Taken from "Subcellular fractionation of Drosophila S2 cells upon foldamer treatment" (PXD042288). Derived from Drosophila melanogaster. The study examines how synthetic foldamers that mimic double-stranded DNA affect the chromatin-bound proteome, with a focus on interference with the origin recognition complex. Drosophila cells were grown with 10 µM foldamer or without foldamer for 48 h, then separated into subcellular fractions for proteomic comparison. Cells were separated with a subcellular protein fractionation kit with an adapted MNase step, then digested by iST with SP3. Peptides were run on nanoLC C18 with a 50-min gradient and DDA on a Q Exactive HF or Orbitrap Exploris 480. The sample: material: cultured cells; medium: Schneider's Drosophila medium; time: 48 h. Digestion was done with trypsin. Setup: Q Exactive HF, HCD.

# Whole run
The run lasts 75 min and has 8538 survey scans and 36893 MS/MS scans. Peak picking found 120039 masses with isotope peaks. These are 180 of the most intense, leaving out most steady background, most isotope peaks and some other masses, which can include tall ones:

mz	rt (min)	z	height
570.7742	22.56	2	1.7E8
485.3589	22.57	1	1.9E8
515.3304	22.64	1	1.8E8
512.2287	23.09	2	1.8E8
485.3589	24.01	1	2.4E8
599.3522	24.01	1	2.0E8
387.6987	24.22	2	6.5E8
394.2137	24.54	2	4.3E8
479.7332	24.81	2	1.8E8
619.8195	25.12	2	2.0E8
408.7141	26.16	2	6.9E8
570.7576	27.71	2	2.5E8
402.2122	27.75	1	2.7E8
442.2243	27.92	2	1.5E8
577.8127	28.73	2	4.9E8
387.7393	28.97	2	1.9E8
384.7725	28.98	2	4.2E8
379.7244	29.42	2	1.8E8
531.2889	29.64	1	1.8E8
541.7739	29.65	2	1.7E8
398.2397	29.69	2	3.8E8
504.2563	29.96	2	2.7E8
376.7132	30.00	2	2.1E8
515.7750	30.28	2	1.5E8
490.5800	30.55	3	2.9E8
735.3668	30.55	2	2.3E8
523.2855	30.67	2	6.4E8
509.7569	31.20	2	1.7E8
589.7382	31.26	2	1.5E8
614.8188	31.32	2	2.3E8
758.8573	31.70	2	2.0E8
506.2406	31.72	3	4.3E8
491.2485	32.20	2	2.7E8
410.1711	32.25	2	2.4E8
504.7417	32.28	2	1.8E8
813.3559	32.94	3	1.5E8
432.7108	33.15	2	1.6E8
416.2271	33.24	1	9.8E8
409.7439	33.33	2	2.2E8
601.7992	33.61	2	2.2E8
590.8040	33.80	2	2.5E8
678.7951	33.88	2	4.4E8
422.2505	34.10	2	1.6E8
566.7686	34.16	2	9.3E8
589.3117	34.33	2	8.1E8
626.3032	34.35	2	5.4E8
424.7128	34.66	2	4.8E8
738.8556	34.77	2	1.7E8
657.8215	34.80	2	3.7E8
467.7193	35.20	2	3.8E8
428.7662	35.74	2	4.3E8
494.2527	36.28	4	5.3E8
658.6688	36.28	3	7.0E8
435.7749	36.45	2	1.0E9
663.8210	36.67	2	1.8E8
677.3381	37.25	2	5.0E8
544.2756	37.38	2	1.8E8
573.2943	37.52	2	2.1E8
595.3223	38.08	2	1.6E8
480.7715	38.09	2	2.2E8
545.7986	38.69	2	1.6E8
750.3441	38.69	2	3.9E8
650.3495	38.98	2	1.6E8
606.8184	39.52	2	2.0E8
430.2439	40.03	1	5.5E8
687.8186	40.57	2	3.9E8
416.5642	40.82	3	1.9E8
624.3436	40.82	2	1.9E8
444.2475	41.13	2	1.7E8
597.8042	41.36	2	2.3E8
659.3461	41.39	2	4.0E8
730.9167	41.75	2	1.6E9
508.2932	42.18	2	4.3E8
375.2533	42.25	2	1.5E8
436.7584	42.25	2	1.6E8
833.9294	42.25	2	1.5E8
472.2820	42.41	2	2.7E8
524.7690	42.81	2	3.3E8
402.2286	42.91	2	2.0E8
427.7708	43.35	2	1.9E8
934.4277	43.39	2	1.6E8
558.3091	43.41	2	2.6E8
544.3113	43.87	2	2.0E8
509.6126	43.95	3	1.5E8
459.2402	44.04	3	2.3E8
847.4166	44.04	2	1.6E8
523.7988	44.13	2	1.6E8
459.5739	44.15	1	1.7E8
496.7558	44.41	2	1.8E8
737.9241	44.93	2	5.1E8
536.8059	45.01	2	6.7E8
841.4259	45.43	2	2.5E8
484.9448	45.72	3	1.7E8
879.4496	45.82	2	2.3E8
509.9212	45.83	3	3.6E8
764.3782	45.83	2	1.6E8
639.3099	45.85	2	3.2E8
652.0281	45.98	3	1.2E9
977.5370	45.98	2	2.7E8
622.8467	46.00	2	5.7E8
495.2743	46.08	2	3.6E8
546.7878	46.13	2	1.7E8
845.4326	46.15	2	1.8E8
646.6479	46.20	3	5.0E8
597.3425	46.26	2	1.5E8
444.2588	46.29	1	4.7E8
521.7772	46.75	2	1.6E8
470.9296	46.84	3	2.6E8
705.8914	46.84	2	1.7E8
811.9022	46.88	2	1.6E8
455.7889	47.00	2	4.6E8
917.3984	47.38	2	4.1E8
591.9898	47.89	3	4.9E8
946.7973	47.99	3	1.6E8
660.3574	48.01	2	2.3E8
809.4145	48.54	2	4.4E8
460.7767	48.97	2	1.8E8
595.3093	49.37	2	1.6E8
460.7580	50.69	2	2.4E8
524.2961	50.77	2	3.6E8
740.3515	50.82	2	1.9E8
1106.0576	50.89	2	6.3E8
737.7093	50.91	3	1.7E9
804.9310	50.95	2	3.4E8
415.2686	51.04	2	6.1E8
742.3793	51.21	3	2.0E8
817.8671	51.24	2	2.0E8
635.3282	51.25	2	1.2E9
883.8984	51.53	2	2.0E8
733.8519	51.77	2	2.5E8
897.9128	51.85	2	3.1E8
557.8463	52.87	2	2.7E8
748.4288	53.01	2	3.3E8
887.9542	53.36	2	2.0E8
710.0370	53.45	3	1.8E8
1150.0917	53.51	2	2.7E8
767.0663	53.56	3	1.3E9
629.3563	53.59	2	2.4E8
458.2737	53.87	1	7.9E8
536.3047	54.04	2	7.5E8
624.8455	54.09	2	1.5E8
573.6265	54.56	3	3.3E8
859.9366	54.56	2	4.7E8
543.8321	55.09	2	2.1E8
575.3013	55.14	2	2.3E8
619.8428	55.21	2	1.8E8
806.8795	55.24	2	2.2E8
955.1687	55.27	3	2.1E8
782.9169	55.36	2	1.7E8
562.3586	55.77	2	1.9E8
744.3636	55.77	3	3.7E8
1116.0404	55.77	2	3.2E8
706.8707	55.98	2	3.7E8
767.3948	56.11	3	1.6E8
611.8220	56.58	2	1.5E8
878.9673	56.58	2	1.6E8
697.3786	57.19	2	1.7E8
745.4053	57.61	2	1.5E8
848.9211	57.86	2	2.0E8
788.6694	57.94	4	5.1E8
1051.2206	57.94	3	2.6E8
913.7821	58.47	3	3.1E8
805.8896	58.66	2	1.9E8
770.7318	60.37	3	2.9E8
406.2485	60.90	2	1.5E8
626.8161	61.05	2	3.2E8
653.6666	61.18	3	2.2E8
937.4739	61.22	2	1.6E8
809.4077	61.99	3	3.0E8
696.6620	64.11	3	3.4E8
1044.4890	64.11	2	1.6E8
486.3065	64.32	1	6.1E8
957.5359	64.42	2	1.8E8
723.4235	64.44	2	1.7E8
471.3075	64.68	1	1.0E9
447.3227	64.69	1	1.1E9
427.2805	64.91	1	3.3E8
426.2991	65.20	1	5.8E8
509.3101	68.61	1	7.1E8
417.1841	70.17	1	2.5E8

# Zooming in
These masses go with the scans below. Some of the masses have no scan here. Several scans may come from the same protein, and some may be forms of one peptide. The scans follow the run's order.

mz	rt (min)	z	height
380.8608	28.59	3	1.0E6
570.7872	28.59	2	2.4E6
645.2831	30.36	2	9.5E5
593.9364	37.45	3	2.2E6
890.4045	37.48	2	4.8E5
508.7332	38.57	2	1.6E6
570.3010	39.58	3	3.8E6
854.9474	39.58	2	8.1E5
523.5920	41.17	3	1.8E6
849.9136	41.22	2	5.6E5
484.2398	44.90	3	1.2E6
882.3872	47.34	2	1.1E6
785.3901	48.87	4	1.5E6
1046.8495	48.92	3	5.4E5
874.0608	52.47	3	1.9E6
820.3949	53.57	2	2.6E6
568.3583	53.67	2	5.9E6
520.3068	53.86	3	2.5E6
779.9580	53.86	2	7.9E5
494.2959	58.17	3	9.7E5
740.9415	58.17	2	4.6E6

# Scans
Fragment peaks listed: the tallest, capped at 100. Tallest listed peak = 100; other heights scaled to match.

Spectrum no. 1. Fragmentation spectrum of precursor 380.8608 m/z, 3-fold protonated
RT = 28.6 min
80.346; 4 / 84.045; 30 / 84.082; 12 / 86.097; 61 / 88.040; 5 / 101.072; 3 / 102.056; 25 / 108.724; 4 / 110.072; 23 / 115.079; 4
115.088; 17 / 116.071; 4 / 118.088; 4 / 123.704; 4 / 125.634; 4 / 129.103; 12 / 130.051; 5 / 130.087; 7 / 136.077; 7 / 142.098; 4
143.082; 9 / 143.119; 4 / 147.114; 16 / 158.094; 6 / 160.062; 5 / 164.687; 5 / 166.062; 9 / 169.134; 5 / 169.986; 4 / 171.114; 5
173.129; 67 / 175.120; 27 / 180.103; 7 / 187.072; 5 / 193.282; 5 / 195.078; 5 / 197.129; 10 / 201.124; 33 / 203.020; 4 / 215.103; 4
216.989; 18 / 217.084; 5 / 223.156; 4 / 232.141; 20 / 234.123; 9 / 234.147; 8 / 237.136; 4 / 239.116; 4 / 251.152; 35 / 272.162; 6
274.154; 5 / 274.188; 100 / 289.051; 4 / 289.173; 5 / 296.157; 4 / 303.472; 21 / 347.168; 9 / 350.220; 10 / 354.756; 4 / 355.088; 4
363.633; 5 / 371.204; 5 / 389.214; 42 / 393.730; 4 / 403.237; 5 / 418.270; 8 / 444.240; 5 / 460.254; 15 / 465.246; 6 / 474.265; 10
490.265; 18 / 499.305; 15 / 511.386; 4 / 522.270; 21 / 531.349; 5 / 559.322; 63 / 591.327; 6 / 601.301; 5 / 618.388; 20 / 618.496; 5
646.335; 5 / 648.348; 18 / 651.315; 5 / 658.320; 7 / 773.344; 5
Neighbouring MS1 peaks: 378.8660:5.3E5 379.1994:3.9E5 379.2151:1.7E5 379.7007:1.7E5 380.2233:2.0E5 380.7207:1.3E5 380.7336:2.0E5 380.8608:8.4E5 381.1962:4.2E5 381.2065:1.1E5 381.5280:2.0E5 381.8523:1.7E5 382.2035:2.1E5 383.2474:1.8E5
Peptide candidates: {"LHVDGETDVR": 0.99}
From: Protein farnesyltransferase subunit beta (Fntb, Q9VEV7)
Annotated peaks:
- 175.120: y1 +R
- 274.188: y2 +V
- 389.214: y3 +D
- 490.265: y4 +T
- 251.152: b2 +LH
- 350.220: b3 +V
- 465.246: b4 +D
- 522.270: b5 +G
- 651.315: b6 +E
- 158.094: y1-NH3
- 371.204: y3-H2O
- 601.301: y5-H2O
- 658.320: y6-H2O
- 773.344: y7-H2O
- 223.156: a2
- 84.045: Imm-E-H2O
- 86.097: Imm-L/I
- 88.040: Imm-D
- 102.056: Imm-E
- 110.072: Imm-H

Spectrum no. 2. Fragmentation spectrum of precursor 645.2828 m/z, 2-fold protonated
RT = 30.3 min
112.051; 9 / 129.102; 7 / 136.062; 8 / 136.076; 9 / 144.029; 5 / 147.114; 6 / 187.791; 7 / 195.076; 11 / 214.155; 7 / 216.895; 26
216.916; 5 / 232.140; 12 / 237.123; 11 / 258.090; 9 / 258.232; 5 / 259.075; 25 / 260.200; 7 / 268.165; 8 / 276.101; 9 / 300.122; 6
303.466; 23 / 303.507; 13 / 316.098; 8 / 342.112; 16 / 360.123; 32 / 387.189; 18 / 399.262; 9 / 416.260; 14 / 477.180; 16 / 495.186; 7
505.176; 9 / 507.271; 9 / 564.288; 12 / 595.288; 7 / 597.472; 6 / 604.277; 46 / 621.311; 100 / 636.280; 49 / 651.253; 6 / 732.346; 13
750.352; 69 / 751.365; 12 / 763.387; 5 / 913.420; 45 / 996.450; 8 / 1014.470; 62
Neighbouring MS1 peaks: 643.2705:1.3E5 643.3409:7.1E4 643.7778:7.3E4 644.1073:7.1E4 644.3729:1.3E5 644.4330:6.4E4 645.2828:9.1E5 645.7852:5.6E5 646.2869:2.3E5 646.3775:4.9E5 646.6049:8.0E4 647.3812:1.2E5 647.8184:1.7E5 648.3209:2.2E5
Peptide candidates: {"QM(ox)TYEGGFQGR": 0.99}
From: Protein farnesyltransferase subunit beta (Fntb, Q9VEV7)
Annotated peaks:
- 232.140: y2 +GR
- 507.271: y4 +FQ
- 564.288: y5 +G
- 621.311: y6 +G
- 750.352: y7 +E
- 913.420: y8 +Y
- 1014.470: y9 +T
- 276.101: b2 +QM(ox)
- 604.277: y6-NH3
- 732.346: y7-H2O
- 996.450: y9-H2O
- 258.090: b2-H2O
- 259.075: b2-NH3
- 360.123: b3-NH3
- 651.253: b5-H2O
- 636.280: parent-H2O++
- 136.076: Imm-Y

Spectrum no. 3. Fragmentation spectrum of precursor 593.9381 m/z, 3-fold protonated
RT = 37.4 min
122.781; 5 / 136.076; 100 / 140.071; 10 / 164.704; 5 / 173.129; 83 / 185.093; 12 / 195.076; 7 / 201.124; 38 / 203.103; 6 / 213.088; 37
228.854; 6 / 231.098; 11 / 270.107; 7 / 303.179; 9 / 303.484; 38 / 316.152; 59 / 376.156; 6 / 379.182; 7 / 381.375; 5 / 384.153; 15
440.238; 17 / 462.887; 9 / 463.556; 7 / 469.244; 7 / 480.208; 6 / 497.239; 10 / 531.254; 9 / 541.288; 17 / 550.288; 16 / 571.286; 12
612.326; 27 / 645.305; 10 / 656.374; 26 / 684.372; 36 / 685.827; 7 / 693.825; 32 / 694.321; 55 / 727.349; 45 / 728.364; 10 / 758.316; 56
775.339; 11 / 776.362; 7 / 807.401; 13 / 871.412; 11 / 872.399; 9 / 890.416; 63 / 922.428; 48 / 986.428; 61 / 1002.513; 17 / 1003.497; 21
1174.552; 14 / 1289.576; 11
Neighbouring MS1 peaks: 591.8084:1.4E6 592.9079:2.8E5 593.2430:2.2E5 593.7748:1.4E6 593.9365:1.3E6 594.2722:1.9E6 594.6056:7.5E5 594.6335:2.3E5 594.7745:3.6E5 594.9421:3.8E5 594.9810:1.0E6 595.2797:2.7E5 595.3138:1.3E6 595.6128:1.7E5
Peptide candidates: {"ETYPDGNLYDATHGAR": 0.99}
From: RE15281p (Papss-RD, C9QP52)
Annotated peaks:
- 303.179: y3 +GAR
- 440.238: y4 +H
- 541.288: y5 +T
- 612.326: y6 +A
- 727.349: y7 +D
- 890.416: y8 +Y
- 1003.497: y9 +L
- 1174.552: y11 +GN
- 1289.576: y12 +D
- 645.305: y12++
- 693.825: y13++ +P
- 462.887: y13+++
- 231.098: b2 +ET
- 872.399: y8-H2O
- 213.088: b2-H2O
- 376.156: b3-H2O
- 203.103: a2
- 384.153: internal-PDGN
- 497.239: internal-PDGNL
- 136.076: Imm-Y

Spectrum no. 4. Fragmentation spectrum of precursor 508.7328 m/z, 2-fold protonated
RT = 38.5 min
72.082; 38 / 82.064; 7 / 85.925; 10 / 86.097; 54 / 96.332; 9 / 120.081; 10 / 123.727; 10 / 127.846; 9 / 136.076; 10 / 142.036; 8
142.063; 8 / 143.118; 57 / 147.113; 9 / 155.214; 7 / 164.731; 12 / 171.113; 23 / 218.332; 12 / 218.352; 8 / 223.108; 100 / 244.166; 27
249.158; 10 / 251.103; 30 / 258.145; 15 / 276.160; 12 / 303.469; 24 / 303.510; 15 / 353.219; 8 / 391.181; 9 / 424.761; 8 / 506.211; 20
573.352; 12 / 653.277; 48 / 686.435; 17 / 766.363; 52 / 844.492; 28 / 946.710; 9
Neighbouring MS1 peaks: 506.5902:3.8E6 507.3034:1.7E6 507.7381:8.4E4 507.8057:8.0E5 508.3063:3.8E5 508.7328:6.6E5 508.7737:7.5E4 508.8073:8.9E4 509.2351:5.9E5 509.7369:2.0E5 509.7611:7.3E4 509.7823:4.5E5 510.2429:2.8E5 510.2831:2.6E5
Peptide candidates: {"SYIFDDEK": 0.99}
From: Protein farnesyltransferase subunit beta (Fntb, Q9VEV7)
Annotated peaks:
- 147.113: y1 +K
- 276.160: y2 +E
- 391.181: y3 +D
- 506.211: y4 +D
- 653.277: y5 +F
- 766.363: y6 +I
- 251.103: b2 +SY
- 258.145: y2-H2O
- 223.108: a2
- 86.097: Imm-L/I
- 120.081: Imm-F
- 136.076: Imm-Y

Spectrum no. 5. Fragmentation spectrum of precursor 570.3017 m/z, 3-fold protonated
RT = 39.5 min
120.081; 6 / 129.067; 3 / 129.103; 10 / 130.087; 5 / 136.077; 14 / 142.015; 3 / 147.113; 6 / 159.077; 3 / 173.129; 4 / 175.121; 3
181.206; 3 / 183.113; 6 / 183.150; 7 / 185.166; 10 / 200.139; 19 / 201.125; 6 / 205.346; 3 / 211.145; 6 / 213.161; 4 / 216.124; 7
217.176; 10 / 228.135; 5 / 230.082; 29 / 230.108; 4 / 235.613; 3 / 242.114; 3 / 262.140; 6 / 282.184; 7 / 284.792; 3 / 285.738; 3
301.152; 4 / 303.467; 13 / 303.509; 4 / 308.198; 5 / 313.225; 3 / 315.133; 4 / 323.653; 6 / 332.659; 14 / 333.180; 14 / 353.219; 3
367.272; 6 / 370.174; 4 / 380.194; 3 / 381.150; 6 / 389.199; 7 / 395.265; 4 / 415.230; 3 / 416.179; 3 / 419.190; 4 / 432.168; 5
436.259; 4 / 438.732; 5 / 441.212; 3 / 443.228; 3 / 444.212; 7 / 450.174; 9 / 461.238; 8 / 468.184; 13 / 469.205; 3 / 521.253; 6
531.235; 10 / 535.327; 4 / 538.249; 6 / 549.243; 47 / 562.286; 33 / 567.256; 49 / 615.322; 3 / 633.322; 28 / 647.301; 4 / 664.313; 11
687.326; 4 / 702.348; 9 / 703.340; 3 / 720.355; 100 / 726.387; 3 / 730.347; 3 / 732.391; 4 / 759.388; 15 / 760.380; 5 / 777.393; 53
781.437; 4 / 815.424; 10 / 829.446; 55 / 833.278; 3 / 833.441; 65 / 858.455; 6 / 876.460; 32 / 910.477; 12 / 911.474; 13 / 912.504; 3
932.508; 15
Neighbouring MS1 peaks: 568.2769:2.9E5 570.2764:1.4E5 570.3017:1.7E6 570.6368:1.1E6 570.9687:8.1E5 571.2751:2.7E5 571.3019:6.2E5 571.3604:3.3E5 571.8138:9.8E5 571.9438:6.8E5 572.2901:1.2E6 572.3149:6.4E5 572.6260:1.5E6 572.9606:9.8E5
Peptide candidates: {"ENHSVPIVLSATQADK": 0.99}
From: RE15281p (Papss-RD, C9QP52)
Annotated peaks:
- 147.113: y1 +K
- 262.140: y2 +D
- 333.180: y3 +A
- 461.238: y4 +Q
- 562.286: y5 +T
- 633.322: y6 +A
- 720.355: y7 +S
- 833.441: y8 +L
- 932.508: y9 +V
- 381.150: b3 +ENH
- 468.184: b4 +S
- 567.256: b5 +V
- 664.313: b6 +P
- 332.659: b6++
- 777.393: b7 +I
- 389.199: b7++
- 876.460: b8 +V
- 438.732: b8++
- 129.103: y1-H2O
- 130.087: y1-NH3
- 443.228: y4-H2O
- 444.212: y4-NH3
- 702.348: y7-H2O
- 815.424: y8-H2O
- 450.174: b4-H2O
- 549.243: b5-H2O
- 323.653: b6-H2O++
- 759.388: b7-H2O
- 380.194: b7-H2O++
- 858.455: b8-H2O
- 159.077: internal-SA
- 173.129: internal-LS-CO
- 183.113: internal-LS-H2O
- 183.150: internal-PI-CO
- 185.166: internal-IV-CO
- 201.125: internal-LS
- 211.145: internal-PI
- 213.161: internal-IV
- 301.152: internal-ATQ
- 315.133: internal-QAD
- 416.179: internal-TQAD

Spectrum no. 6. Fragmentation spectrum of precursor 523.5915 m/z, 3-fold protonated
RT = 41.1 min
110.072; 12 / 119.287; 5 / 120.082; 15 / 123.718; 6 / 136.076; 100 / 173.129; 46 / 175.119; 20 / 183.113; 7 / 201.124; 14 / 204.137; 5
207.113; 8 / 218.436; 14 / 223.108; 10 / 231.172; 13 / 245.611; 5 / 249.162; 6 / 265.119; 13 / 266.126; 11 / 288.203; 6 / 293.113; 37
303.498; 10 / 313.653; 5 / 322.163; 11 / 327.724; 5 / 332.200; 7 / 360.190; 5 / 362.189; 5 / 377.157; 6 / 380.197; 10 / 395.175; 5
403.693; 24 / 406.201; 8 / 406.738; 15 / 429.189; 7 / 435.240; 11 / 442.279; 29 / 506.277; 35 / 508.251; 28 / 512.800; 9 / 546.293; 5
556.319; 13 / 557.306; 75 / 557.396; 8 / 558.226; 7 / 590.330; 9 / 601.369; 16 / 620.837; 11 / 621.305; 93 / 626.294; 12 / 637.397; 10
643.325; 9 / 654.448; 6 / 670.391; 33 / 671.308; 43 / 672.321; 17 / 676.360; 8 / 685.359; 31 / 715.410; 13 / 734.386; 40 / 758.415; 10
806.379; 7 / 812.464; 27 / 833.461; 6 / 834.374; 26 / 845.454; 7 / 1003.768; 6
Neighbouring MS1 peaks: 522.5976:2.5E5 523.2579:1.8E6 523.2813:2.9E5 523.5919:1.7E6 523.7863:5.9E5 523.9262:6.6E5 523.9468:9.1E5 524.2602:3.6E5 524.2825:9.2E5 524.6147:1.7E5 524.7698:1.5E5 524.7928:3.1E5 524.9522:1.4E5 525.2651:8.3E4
Peptide candidates: {"LEHQYYLDAM(ox)LR at M+1": 0.99}
From: Protein farnesyltransferase subunit beta (Fntb, Q9VEV7)
Annotated peaks:
- 175.119: y1 +R
- 288.203: y2 +L
- 435.240: y3 +M(ox)
- 506.277: y4 +A
- 621.305: y5 +D
- 734.386: y6 +L
- 380.197: b3 +LEH
- 508.251: b4 +Q
- 671.308: b5 +Y
- 834.374: b6 +Y
- 442.279: y4-CH4SO
- 557.306: y5-CH4SO
- 670.391: y6-CH4SO
- 643.325: a5
- 429.189: internal-HQY
- 110.072: Imm-H
- 136.076: Imm-Y

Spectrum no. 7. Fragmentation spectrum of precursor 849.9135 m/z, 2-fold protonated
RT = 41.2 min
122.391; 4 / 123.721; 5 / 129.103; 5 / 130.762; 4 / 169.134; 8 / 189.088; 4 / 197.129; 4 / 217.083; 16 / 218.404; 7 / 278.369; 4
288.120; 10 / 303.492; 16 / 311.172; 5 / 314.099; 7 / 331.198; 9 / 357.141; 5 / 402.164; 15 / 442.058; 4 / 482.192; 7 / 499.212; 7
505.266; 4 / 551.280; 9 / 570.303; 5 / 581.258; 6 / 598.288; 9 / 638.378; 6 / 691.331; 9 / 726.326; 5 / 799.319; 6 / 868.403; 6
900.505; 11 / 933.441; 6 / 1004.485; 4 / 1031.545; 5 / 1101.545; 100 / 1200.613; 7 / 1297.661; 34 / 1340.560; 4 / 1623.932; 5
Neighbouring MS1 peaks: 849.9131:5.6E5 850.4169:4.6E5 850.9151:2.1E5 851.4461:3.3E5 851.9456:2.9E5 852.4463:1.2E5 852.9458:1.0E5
Peptide candidates: {"TDANQHDEPFKQIR": 0.45}
From: HDC17741 (HDC17741, Q6IIK9), if the peptide is right
Annotated peaks:
- 1297.661: y10
- 217.083: b2 +TD
- 288.120: b3 +A
- 402.164: b4 +N
- 900.505: y7-NH3
- 189.088: a2

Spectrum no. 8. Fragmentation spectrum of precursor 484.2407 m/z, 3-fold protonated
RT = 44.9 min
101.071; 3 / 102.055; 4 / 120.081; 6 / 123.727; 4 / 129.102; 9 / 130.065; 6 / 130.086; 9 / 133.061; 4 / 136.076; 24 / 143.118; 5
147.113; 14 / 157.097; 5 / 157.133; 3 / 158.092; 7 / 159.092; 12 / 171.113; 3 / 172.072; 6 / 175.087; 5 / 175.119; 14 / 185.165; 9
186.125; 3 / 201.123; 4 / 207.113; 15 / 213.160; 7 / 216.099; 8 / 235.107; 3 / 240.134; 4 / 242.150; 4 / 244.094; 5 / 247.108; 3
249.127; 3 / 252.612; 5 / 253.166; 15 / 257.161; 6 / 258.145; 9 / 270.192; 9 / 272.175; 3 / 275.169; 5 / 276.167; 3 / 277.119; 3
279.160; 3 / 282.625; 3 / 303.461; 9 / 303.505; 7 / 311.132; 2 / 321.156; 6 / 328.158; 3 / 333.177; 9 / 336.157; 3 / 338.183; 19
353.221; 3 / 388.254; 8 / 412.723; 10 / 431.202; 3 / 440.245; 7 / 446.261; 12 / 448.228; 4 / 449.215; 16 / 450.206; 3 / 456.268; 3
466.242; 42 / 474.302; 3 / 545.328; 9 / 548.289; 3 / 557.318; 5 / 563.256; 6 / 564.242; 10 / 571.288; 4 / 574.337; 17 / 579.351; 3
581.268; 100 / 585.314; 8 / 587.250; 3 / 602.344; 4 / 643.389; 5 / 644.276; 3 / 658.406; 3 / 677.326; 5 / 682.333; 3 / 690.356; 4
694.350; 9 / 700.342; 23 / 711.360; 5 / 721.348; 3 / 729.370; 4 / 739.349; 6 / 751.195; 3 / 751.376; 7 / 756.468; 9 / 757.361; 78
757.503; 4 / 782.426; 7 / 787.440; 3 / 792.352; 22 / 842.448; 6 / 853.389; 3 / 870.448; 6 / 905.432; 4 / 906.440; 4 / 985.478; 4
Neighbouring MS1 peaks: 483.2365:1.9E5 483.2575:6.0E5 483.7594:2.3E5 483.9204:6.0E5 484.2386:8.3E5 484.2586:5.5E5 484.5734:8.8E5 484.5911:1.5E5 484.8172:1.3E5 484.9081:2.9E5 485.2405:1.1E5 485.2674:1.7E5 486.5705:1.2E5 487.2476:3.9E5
Peptide candidates: {"IRWEDGLDQYR": 0.99}
From: RE15281p (Papss-RD, C9QP52)
Annotated peaks:
- 175.119: y1 +R
- 338.183: y2 +Y
- 466.242: y3 +Q
- 581.268: y4 +D
- 694.350: y5 +L
- 751.376: y6 +G
- 270.192: b2 +IR
- 456.268: b3 +W
- 585.314: b4 +E
- 700.342: b5 +D
- 757.361: b6 +G
- 870.448: b7 +L
- 985.478: b8 +D
- 158.092: y1-NH3
- 321.156: y2-NH3
- 448.228: y3-H2O
- 449.215: y3-NH3
- 563.256: y4-H2O
- 564.242: y4-NH3
- 282.625: y4-NH3++
- 677.326: y5-NH3
- 253.166: b2-NH3
- 682.333: b5-H2O
- 739.349: b6-H2O
- 557.318: a4
- 729.370: a6
- 842.448: a7
- 143.118: internal-GL-CO
- 171.113: internal-GL
- 216.099: internal-DQ-CO
- 244.094: internal-DQ
- 101.071: Imm-Q
- 102.055: Imm-E
- 136.076: Imm-Y
- 159.092: Imm-W

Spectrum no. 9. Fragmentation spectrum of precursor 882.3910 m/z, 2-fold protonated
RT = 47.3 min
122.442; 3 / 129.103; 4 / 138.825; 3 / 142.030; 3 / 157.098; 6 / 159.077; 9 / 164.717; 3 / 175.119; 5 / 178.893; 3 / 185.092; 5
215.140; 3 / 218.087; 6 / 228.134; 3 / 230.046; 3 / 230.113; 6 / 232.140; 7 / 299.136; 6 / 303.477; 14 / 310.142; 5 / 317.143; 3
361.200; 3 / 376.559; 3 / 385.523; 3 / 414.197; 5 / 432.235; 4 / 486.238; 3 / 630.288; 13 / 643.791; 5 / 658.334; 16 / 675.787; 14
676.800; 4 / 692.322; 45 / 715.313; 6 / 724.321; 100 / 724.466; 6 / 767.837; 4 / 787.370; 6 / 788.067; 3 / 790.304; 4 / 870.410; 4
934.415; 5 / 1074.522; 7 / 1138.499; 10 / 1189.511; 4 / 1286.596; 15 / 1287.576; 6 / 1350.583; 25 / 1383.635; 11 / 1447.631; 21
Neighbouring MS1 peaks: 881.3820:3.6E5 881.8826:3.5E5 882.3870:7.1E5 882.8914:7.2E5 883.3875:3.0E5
Peptide candidates: {"TGASPPDGFM(ox)EPEAWR": 0.99}
From: RE15281p (Papss-RD, C9QP52)
Annotated peaks:
- 175.119: y1 +R
- 361.200: y2 +W
- 432.235: y3 +A
- 658.334: y5 +PE
- 787.370: y6 +E
- 934.415: y7 +M(ox)
- 1138.499: y9 +GF
- 1350.583: y11 +PD
- 675.787: y11++
- 1447.631: y12 +P
- 724.321: y12++
- 767.837: y13++ +S
- 159.077: b2 +TG
- 230.113: b3 +A
- 317.143: b4 +S
- 414.197: b5 +P
- 870.410: y7-CH4SO
- 643.791: y11-CH4SO++
- 1383.635: y12-CH4SO
- 692.322: y12-CH4SO++
- 715.313: y12-H2O++
- 299.136: b4-H2O
- 157.098: internal-SP-CO
- 185.092: internal-SP
- 310.142: internal-PPD

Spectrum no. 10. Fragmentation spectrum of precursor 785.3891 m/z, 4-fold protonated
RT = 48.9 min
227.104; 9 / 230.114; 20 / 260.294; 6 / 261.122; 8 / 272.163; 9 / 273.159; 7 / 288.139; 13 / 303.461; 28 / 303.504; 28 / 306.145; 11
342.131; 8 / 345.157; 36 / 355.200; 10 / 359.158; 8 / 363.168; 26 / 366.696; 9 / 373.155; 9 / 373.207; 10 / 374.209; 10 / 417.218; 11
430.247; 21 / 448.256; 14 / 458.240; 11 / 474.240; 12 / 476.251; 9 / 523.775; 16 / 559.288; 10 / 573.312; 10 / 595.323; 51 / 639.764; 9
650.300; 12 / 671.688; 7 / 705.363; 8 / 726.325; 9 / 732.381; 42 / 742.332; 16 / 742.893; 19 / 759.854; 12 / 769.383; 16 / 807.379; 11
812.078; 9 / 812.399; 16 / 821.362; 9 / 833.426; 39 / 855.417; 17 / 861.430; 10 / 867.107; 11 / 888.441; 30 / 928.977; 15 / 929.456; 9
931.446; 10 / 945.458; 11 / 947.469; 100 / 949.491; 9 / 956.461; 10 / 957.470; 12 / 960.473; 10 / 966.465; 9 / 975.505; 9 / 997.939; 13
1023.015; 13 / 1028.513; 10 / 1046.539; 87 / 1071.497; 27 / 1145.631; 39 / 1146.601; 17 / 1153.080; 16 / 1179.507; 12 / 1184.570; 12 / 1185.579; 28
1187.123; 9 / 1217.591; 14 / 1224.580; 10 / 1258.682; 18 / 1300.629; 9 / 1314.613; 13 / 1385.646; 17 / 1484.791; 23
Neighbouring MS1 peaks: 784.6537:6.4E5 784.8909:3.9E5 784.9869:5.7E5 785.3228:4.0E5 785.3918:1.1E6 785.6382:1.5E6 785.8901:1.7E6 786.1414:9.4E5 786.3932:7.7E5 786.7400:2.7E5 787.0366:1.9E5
Peptide candidates: {"GFTGITQEYERPQM(ox)PELVVNTHGYTVR": 0.99}
From: RE15281p (Papss-RD, C9QP52)
Annotated peaks:
- 595.323: y5
- 732.381: y6 +H
- 366.696: y6++
- 833.426: y7 +T
- 417.218: y7++
- 947.469: y8 +N
- 474.240: y8++
- 1046.539: y9 +V
- 523.775: y9++
- 573.312: y10++ +V
- 1258.682: y11 +L
- 1484.791: y13 +PE
- 742.893: y13++
- 928.977: y16++ +PQM(ox)
- 671.688: y17+++ +R
- 1153.080: y19++ +YE
- 1217.591: y20++ +E
- 812.078: y20+++
- 888.441: y22+++ +TQ
- 306.145: b3 +GFT
- 363.168: b4 +G
- 476.251: b5 +I
- 705.363: b7 +TQ
- 929.456: y8-H2O
- 1028.513: y9-H2O
- 288.139: b3-H2O
- 345.157: b4-H2O
- 458.240: b5-H2O
- 559.288: b6-H2O
- 448.256: a5
- 227.104: internal-PE
- 230.114: internal-TQ
- 272.163: internal-TGI
- 359.158: internal-TQE
- 373.155: internal-PQM(ox)
- 373.207: internal-TGIT

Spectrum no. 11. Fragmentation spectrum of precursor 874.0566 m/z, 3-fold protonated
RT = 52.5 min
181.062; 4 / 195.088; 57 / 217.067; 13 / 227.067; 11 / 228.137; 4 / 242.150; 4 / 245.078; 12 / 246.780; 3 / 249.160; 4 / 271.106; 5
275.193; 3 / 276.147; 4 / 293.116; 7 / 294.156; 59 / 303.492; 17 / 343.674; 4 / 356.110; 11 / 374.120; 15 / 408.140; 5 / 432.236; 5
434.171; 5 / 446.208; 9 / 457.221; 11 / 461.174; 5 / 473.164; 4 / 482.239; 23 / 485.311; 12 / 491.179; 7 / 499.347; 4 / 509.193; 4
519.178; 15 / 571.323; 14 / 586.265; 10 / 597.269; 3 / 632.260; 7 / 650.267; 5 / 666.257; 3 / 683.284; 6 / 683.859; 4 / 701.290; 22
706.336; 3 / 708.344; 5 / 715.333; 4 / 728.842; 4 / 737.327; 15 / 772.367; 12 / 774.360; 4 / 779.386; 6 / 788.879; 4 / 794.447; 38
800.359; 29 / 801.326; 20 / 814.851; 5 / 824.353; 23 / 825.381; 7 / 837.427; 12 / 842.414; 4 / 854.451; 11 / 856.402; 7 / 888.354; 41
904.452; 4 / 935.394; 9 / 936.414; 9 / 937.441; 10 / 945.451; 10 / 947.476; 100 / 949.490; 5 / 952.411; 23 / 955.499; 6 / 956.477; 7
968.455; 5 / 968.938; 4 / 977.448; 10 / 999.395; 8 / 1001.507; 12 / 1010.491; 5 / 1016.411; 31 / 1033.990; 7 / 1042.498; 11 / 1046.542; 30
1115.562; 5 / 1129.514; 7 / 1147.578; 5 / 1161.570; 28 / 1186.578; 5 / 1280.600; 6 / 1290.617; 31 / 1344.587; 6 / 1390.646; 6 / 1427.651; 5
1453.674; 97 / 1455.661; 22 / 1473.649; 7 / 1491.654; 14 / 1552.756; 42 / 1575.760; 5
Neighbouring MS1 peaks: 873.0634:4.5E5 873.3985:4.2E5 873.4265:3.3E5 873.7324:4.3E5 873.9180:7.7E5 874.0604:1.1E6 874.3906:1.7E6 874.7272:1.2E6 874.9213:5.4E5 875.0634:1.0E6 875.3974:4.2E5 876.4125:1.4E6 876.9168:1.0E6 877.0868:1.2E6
Peptide candidates: {"EDEYLQTLHFNTLQSGM(ox)DGSYR": 0.99}
From: RE15281p (Papss-RD, C9QP52)
Annotated peaks:
- 482.239: y4
- 597.269: y5 +D
- 801.326: y7 +GM(ox)
- 888.354: y8 +S
- 1016.411: y9 +Q
- 1344.587: y12 +NTL
- 814.851: y14++ +HF
- 1042.498: y18++
- 245.078: b2 +ED
- 374.120: b3 +E
- 650.267: b5 +YL
- 1129.514: b9
- 1390.646: b11 +FN
- 1491.654: b12 +T
- 824.353: y8-CH4SO
- 952.411: y9-CH4SO
- 999.395: y9-NH3
- 1427.651: y13-CH4SO
- 977.448: y17-NH3++
- 1033.990: y18-NH3++
- 227.067: b2-H2O
- 356.110: b3-H2O
- 519.178: b4-H2O
- 632.260: b5-H2O
- 1473.649: b12-H2O
- 737.327: b12-H2O++
- 408.140: internal-DEY

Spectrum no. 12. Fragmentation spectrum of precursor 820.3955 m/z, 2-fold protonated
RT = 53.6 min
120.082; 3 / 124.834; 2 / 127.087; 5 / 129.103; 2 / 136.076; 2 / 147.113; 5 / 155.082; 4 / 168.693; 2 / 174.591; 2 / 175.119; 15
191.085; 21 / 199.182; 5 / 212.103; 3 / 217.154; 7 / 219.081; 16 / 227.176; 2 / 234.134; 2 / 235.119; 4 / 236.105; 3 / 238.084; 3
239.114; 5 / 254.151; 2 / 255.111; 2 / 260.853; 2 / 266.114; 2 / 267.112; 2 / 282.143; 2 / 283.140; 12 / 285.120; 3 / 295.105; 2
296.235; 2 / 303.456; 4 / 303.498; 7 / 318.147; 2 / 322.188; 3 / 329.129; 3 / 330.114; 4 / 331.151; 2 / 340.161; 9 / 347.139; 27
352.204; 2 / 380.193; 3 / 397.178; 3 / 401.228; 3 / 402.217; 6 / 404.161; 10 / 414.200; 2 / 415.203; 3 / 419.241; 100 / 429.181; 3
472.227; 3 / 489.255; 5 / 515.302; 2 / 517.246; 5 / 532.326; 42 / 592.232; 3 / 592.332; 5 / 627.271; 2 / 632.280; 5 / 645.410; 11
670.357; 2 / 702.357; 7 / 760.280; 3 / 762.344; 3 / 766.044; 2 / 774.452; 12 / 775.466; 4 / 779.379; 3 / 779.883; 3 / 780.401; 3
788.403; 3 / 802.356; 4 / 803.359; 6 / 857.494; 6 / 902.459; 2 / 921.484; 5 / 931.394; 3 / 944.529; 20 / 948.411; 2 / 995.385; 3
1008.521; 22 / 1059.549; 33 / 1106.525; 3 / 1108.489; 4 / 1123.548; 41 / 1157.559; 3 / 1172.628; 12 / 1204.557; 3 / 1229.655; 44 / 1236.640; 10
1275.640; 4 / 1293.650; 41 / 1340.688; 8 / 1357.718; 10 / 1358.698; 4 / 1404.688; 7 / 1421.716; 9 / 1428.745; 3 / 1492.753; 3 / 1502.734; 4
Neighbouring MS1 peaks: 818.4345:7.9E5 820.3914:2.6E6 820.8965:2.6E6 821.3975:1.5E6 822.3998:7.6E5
Peptide candidates: {"M(ox)AQGLDSM(ox)EILPFR": 0.99}
From: RE15281p (Papss-RD, C9QP52)
Annotated peaks:
- 175.119: y1 +R
- 322.188: y2 +F
- 419.241: y3 +P
- 532.326: y4 +L
- 645.410: y5 +I
- 774.452: y6 +E
- 921.484: y7 +M(ox)
- 1008.521: y8 +S
- 1123.548: y9 +D
- 1236.640: y10 +L
- 1293.650: y11 +G
- 1421.716: y12 +Q
- 1492.753: y13 +A
- 219.081: b2 +M(ox)A
- 347.139: b3 +Q
- 404.161: b4 +G
- 517.246: b5 +L
- 995.385: b9
- 401.228: y3-H2O
- 402.217: y3-NH3
- 515.302: y4-NH3
- 857.494: y7-CH4SO
- 944.529: y8-CH4SO
- 1059.549: y9-CH4SO
- 1106.525: y9-NH3
- 1172.628: y10-CH4SO
- 1229.655: y11-CH4SO
- 1275.640: y11-H2O
- 1357.718: y12-CH4SO
- 1404.688: y12-NH3
- 702.357: y12-H2O++
- 1428.745: y13-CH4SO
- 155.082: b2-CH4SO
- 283.140: b3-CH4SO
- 329.129: b3-H2O
- 330.114: b3-NH3
- 340.161: b4-CH4SO
- 1157.559: b11-CH4SO
- 191.085: a2
- 199.182: internal-IL-CO
- 227.176: internal-IL
- 414.200: internal-QGLD
- 120.082: Imm-F

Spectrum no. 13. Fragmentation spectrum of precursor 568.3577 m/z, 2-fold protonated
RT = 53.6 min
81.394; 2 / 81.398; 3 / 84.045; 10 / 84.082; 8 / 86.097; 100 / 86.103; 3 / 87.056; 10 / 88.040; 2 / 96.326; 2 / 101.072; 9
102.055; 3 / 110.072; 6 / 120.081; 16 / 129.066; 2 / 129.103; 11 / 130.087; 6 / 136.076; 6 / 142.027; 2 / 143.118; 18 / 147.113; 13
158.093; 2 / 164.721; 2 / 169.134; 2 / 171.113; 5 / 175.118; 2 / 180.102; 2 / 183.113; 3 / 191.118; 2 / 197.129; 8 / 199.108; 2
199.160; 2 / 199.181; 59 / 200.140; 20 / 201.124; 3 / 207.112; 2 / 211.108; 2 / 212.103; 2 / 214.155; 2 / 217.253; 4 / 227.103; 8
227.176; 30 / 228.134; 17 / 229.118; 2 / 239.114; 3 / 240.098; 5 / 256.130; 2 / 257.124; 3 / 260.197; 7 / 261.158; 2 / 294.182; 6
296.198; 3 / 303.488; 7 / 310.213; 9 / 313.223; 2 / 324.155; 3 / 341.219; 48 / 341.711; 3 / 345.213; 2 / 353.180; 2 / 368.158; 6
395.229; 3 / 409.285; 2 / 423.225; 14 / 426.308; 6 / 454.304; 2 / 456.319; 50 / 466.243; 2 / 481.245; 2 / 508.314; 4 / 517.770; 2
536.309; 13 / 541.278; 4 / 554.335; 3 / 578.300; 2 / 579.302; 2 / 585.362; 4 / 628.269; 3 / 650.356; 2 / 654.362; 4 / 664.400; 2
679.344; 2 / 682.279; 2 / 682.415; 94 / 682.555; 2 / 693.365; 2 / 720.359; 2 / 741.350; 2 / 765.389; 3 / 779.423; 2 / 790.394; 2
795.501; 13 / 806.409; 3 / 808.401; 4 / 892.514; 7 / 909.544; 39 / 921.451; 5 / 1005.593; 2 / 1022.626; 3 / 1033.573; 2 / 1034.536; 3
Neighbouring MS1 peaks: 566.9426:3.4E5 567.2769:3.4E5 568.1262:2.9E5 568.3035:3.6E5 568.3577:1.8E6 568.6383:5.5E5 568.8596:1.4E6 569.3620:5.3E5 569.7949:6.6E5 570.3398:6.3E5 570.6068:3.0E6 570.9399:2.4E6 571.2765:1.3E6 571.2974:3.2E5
Peptide candidates: {"LLNLPEPVIK": 0.99}
From: Protein farnesyltransferase subunit beta (Fntb, Q9VEV7)
Annotated peaks:
- 147.113: y1 +K
- 260.197: y2 +I
- 456.319: y4 +PV
- 585.362: y5 +E
- 682.415: y6 +P
- 341.711: y6++
- 795.501: y7 +L
- 909.544: y8 +N
- 1022.626: y9 +L
- 227.176: b2 +LL
- 341.219: b3 +N
- 454.304: b4 +L
- 129.103: y1-H2O
- 130.087: y1-NH3
- 664.400: y6-H2O
- 892.514: y8-NH3
- 1005.593: y9-NH3
- 199.181: a2
- 313.223: a3
- 426.308: a4
- 169.134: internal-PV-CO
- 197.129: internal-PV
- 199.108: internal-PE-CO
- 200.140: internal-LN-CO
- 227.103: internal-PE
- 228.134: internal-LN
- 310.213: internal-PVI
- 324.155: internal-PEP
- 423.225: internal-PEPV
- 536.309: internal-PEPVI
- 84.045: Imm-E-H2O
- 84.082: Imm-K-NH3
- 86.097: Imm-L/I
- 87.056: Imm-N
- 102.055: Imm-E

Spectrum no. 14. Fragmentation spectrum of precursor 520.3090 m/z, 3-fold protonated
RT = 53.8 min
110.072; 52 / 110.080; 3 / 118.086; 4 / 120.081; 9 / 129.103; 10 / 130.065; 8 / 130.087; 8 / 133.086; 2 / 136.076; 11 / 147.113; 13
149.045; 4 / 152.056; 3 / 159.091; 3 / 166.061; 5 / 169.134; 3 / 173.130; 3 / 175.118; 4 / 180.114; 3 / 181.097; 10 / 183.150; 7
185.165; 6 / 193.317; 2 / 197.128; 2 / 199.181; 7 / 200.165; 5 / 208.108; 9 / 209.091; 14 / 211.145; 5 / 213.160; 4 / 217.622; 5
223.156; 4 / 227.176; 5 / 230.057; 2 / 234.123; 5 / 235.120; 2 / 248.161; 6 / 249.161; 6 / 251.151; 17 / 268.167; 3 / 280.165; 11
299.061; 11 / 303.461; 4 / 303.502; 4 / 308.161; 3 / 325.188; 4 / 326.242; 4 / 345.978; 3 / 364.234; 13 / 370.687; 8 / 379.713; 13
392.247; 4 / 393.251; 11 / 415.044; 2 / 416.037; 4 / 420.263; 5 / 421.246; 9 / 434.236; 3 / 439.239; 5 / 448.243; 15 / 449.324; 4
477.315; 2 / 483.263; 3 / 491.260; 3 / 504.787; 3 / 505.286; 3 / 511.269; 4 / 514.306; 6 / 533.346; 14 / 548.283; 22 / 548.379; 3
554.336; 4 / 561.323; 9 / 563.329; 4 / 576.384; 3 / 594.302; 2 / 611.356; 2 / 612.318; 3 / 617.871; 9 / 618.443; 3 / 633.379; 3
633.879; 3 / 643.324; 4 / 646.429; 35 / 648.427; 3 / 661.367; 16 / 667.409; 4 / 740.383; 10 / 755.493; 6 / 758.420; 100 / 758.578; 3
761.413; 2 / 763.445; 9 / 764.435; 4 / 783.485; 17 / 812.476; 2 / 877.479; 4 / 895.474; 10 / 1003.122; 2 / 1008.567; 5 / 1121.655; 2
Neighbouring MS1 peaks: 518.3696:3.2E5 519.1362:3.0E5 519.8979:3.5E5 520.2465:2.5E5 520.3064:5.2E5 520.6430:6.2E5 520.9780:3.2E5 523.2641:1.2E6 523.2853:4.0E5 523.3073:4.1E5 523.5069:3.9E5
Peptide candidates: {"QPVLLLHPLGGWTK": 0.99}
From: RE15281p (Papss-RD, C9QP52)
Annotated peaks:
- 147.113: y1 +K
- 248.161: y2 +T
- 434.236: y3 +W
- 217.622: y3++
- 491.260: y4 +G
- 548.283: y5 +G
- 661.367: y6 +L
- 758.420: y7 +P
- 379.713: y7++
- 895.474: y8 +H
- 448.243: y8++
- 1008.567: y9 +L
- 504.787: y9++
- 1121.655: y10 +L
- 561.323: y10++
- 617.871: y11++ +L
- 667.409: y12++ +V
- 325.188: b3 +QPV
- 129.103: y1-H2O
- 130.087: y1-NH3
- 877.479: y8-H2O
- 439.239: y8-H2O++
- 208.108: b2-H2O
- 209.091: b2-NH3
- 308.161: b3-NH3
- 420.263: b4-H2O
- 421.246: b4-NH3
- 533.346: b5-H2O
- 646.429: b6-H2O
- 783.485: b7-H2O
- 392.247: b7-H2O++
- 554.336: b11-H2O++
- 514.306: parent-H2O+++
- 169.134: internal-PV-CO
- 183.150: internal-PL-CO
- 185.165: internal-VL-CO
- 197.128: internal-PV
- 199.181: internal-LL-CO
- 211.145: internal-PL
- 213.160: internal-VL
- 223.156: internal-LH-CO
- 227.176: internal-LL
- 235.120: internal-HP
- 251.151: internal-LH
- 268.167: internal-PLG
- 326.242: internal-VLL
- 364.234: internal-LLH
- 477.315: internal-LLLH
- 511.269: internal-PLGGW
- 612.318: internal-PLGGWT
- 110.072: Imm-H
- 159.091: Imm-W
- 505.286: y9++ 13C

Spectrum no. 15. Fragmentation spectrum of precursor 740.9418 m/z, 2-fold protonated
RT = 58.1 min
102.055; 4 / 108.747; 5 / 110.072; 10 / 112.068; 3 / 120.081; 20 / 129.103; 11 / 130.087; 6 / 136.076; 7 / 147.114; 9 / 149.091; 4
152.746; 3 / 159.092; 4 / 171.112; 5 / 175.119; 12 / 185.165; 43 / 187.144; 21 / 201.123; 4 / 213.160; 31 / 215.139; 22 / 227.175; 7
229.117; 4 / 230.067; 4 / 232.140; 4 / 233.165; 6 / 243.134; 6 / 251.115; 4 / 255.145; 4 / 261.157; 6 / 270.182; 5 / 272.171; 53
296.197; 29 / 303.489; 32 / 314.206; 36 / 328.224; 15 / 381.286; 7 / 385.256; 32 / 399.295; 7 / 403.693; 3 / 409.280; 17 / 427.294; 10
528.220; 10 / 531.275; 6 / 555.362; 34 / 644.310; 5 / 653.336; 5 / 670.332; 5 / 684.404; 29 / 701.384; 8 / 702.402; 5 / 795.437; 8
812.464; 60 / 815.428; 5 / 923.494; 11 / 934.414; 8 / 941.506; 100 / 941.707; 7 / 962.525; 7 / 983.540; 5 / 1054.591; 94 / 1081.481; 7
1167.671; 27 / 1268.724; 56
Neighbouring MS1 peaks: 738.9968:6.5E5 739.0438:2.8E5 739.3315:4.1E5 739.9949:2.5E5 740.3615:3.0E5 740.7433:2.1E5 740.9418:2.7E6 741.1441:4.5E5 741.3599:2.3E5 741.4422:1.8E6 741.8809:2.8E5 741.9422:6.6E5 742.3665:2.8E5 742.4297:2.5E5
Peptide candidates: {"LVTLLEQEGIIPR": 0.99}
From: RE15281p (Papss-RD, C9QP52)
Annotated peaks:
- 175.119: y1 +R
- 272.171: y2 +P
- 385.256: y3 +I
- 555.362: y5 +GI
- 684.404: y6 +E
- 812.464: y7 +Q
- 941.506: y8 +E
- 1054.591: y9 +L
- 1167.671: y10 +L
- 1268.724: y11 +T
- 213.160: b2 +LV
- 314.206: b3 +T
- 427.294: b4 +L
- 983.540: b9
- 255.145: y2-NH3
- 795.437: y7-NH3
- 923.494: y8-H2O
- 296.197: b3-H2O
- 409.280: b4-H2O
- 185.165: a2
- 399.295: a4
- 171.112: internal-GI
- 187.144: internal-TL-CO
- 201.123: internal-VT
- 215.139: internal-TL
- 227.175: internal-LL
- 243.134: internal-LE
- 328.224: internal-TLL
- 102.055: Imm-E

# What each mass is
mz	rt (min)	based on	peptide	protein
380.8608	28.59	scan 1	LHVDGETDVR	Fntb
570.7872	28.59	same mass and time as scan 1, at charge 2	LHVDGETDVR	Fntb
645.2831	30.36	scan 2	QM(ox)TYEGGFQGR	Fntb
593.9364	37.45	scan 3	ETYPDGNLYDATHGAR	Papss-RD
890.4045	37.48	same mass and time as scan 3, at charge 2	ETYPDGNLYDATHGAR	Papss-RD
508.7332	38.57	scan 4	SYIFDDEK	Fntb
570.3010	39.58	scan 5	ENHSVPIVLSATQADK	Papss-RD
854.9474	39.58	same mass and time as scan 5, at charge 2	ENHSVPIVLSATQADK	Papss-RD
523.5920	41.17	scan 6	LEHQYYLDAM(ox)LR at M+1	Fntb
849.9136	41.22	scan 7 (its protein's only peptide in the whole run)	TDANQHDEPFKQIR (only a guess)	HDC17741 (Q6IIK9), if the peptide is right (rests on one peptide)
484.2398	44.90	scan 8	IRWEDGLDQYR	Papss-RD
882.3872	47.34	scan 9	TGASPPDGFM(ox)EPEAWR	Papss-RD
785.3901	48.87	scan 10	GFTGITQEYERPQM(ox)PELVVNTHGYTVR	Papss-RD
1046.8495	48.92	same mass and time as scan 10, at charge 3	GFTGITQEYERPQM(ox)PELVVNTHGYTVR	Papss-RD
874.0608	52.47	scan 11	EDEYLQTLHFNTLQSGM(ox)DGSYR	Papss-RD
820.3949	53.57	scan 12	M(ox)AQGLDSM(ox)EILPFR	Papss-RD
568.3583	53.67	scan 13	LLNLPEPVIK	Fntb
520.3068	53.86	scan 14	QPVLLLHPLGGWTK	Papss-RD
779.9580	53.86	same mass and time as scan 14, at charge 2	QPVLLLHPLGGWTK	Papss-RD
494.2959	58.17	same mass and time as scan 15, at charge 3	LVTLLEQEGIIPR	Papss-RD
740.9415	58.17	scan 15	LVTLLEQEGIIPR	Papss-RD

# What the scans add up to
- Scans 1, 2, 4, 6 and 13: 5 peptides of Protein farnesyltransferase subunit beta (Fntb, Q9VEV7). These scans cover residues 17-24, 63-74, 180-189, 200-209 and 271-281 of its 419 residues.
- Scans 3, 5, 8, 9, 10, 11, 12, 14 and 15: 9 peptides of RE15281p (Papss-RD, C9QP52). These scans cover residues 261-287, 293-305, 364-401, 471-481, 530-543, 617-632, 636-649 and 685-700 of its 712 residues.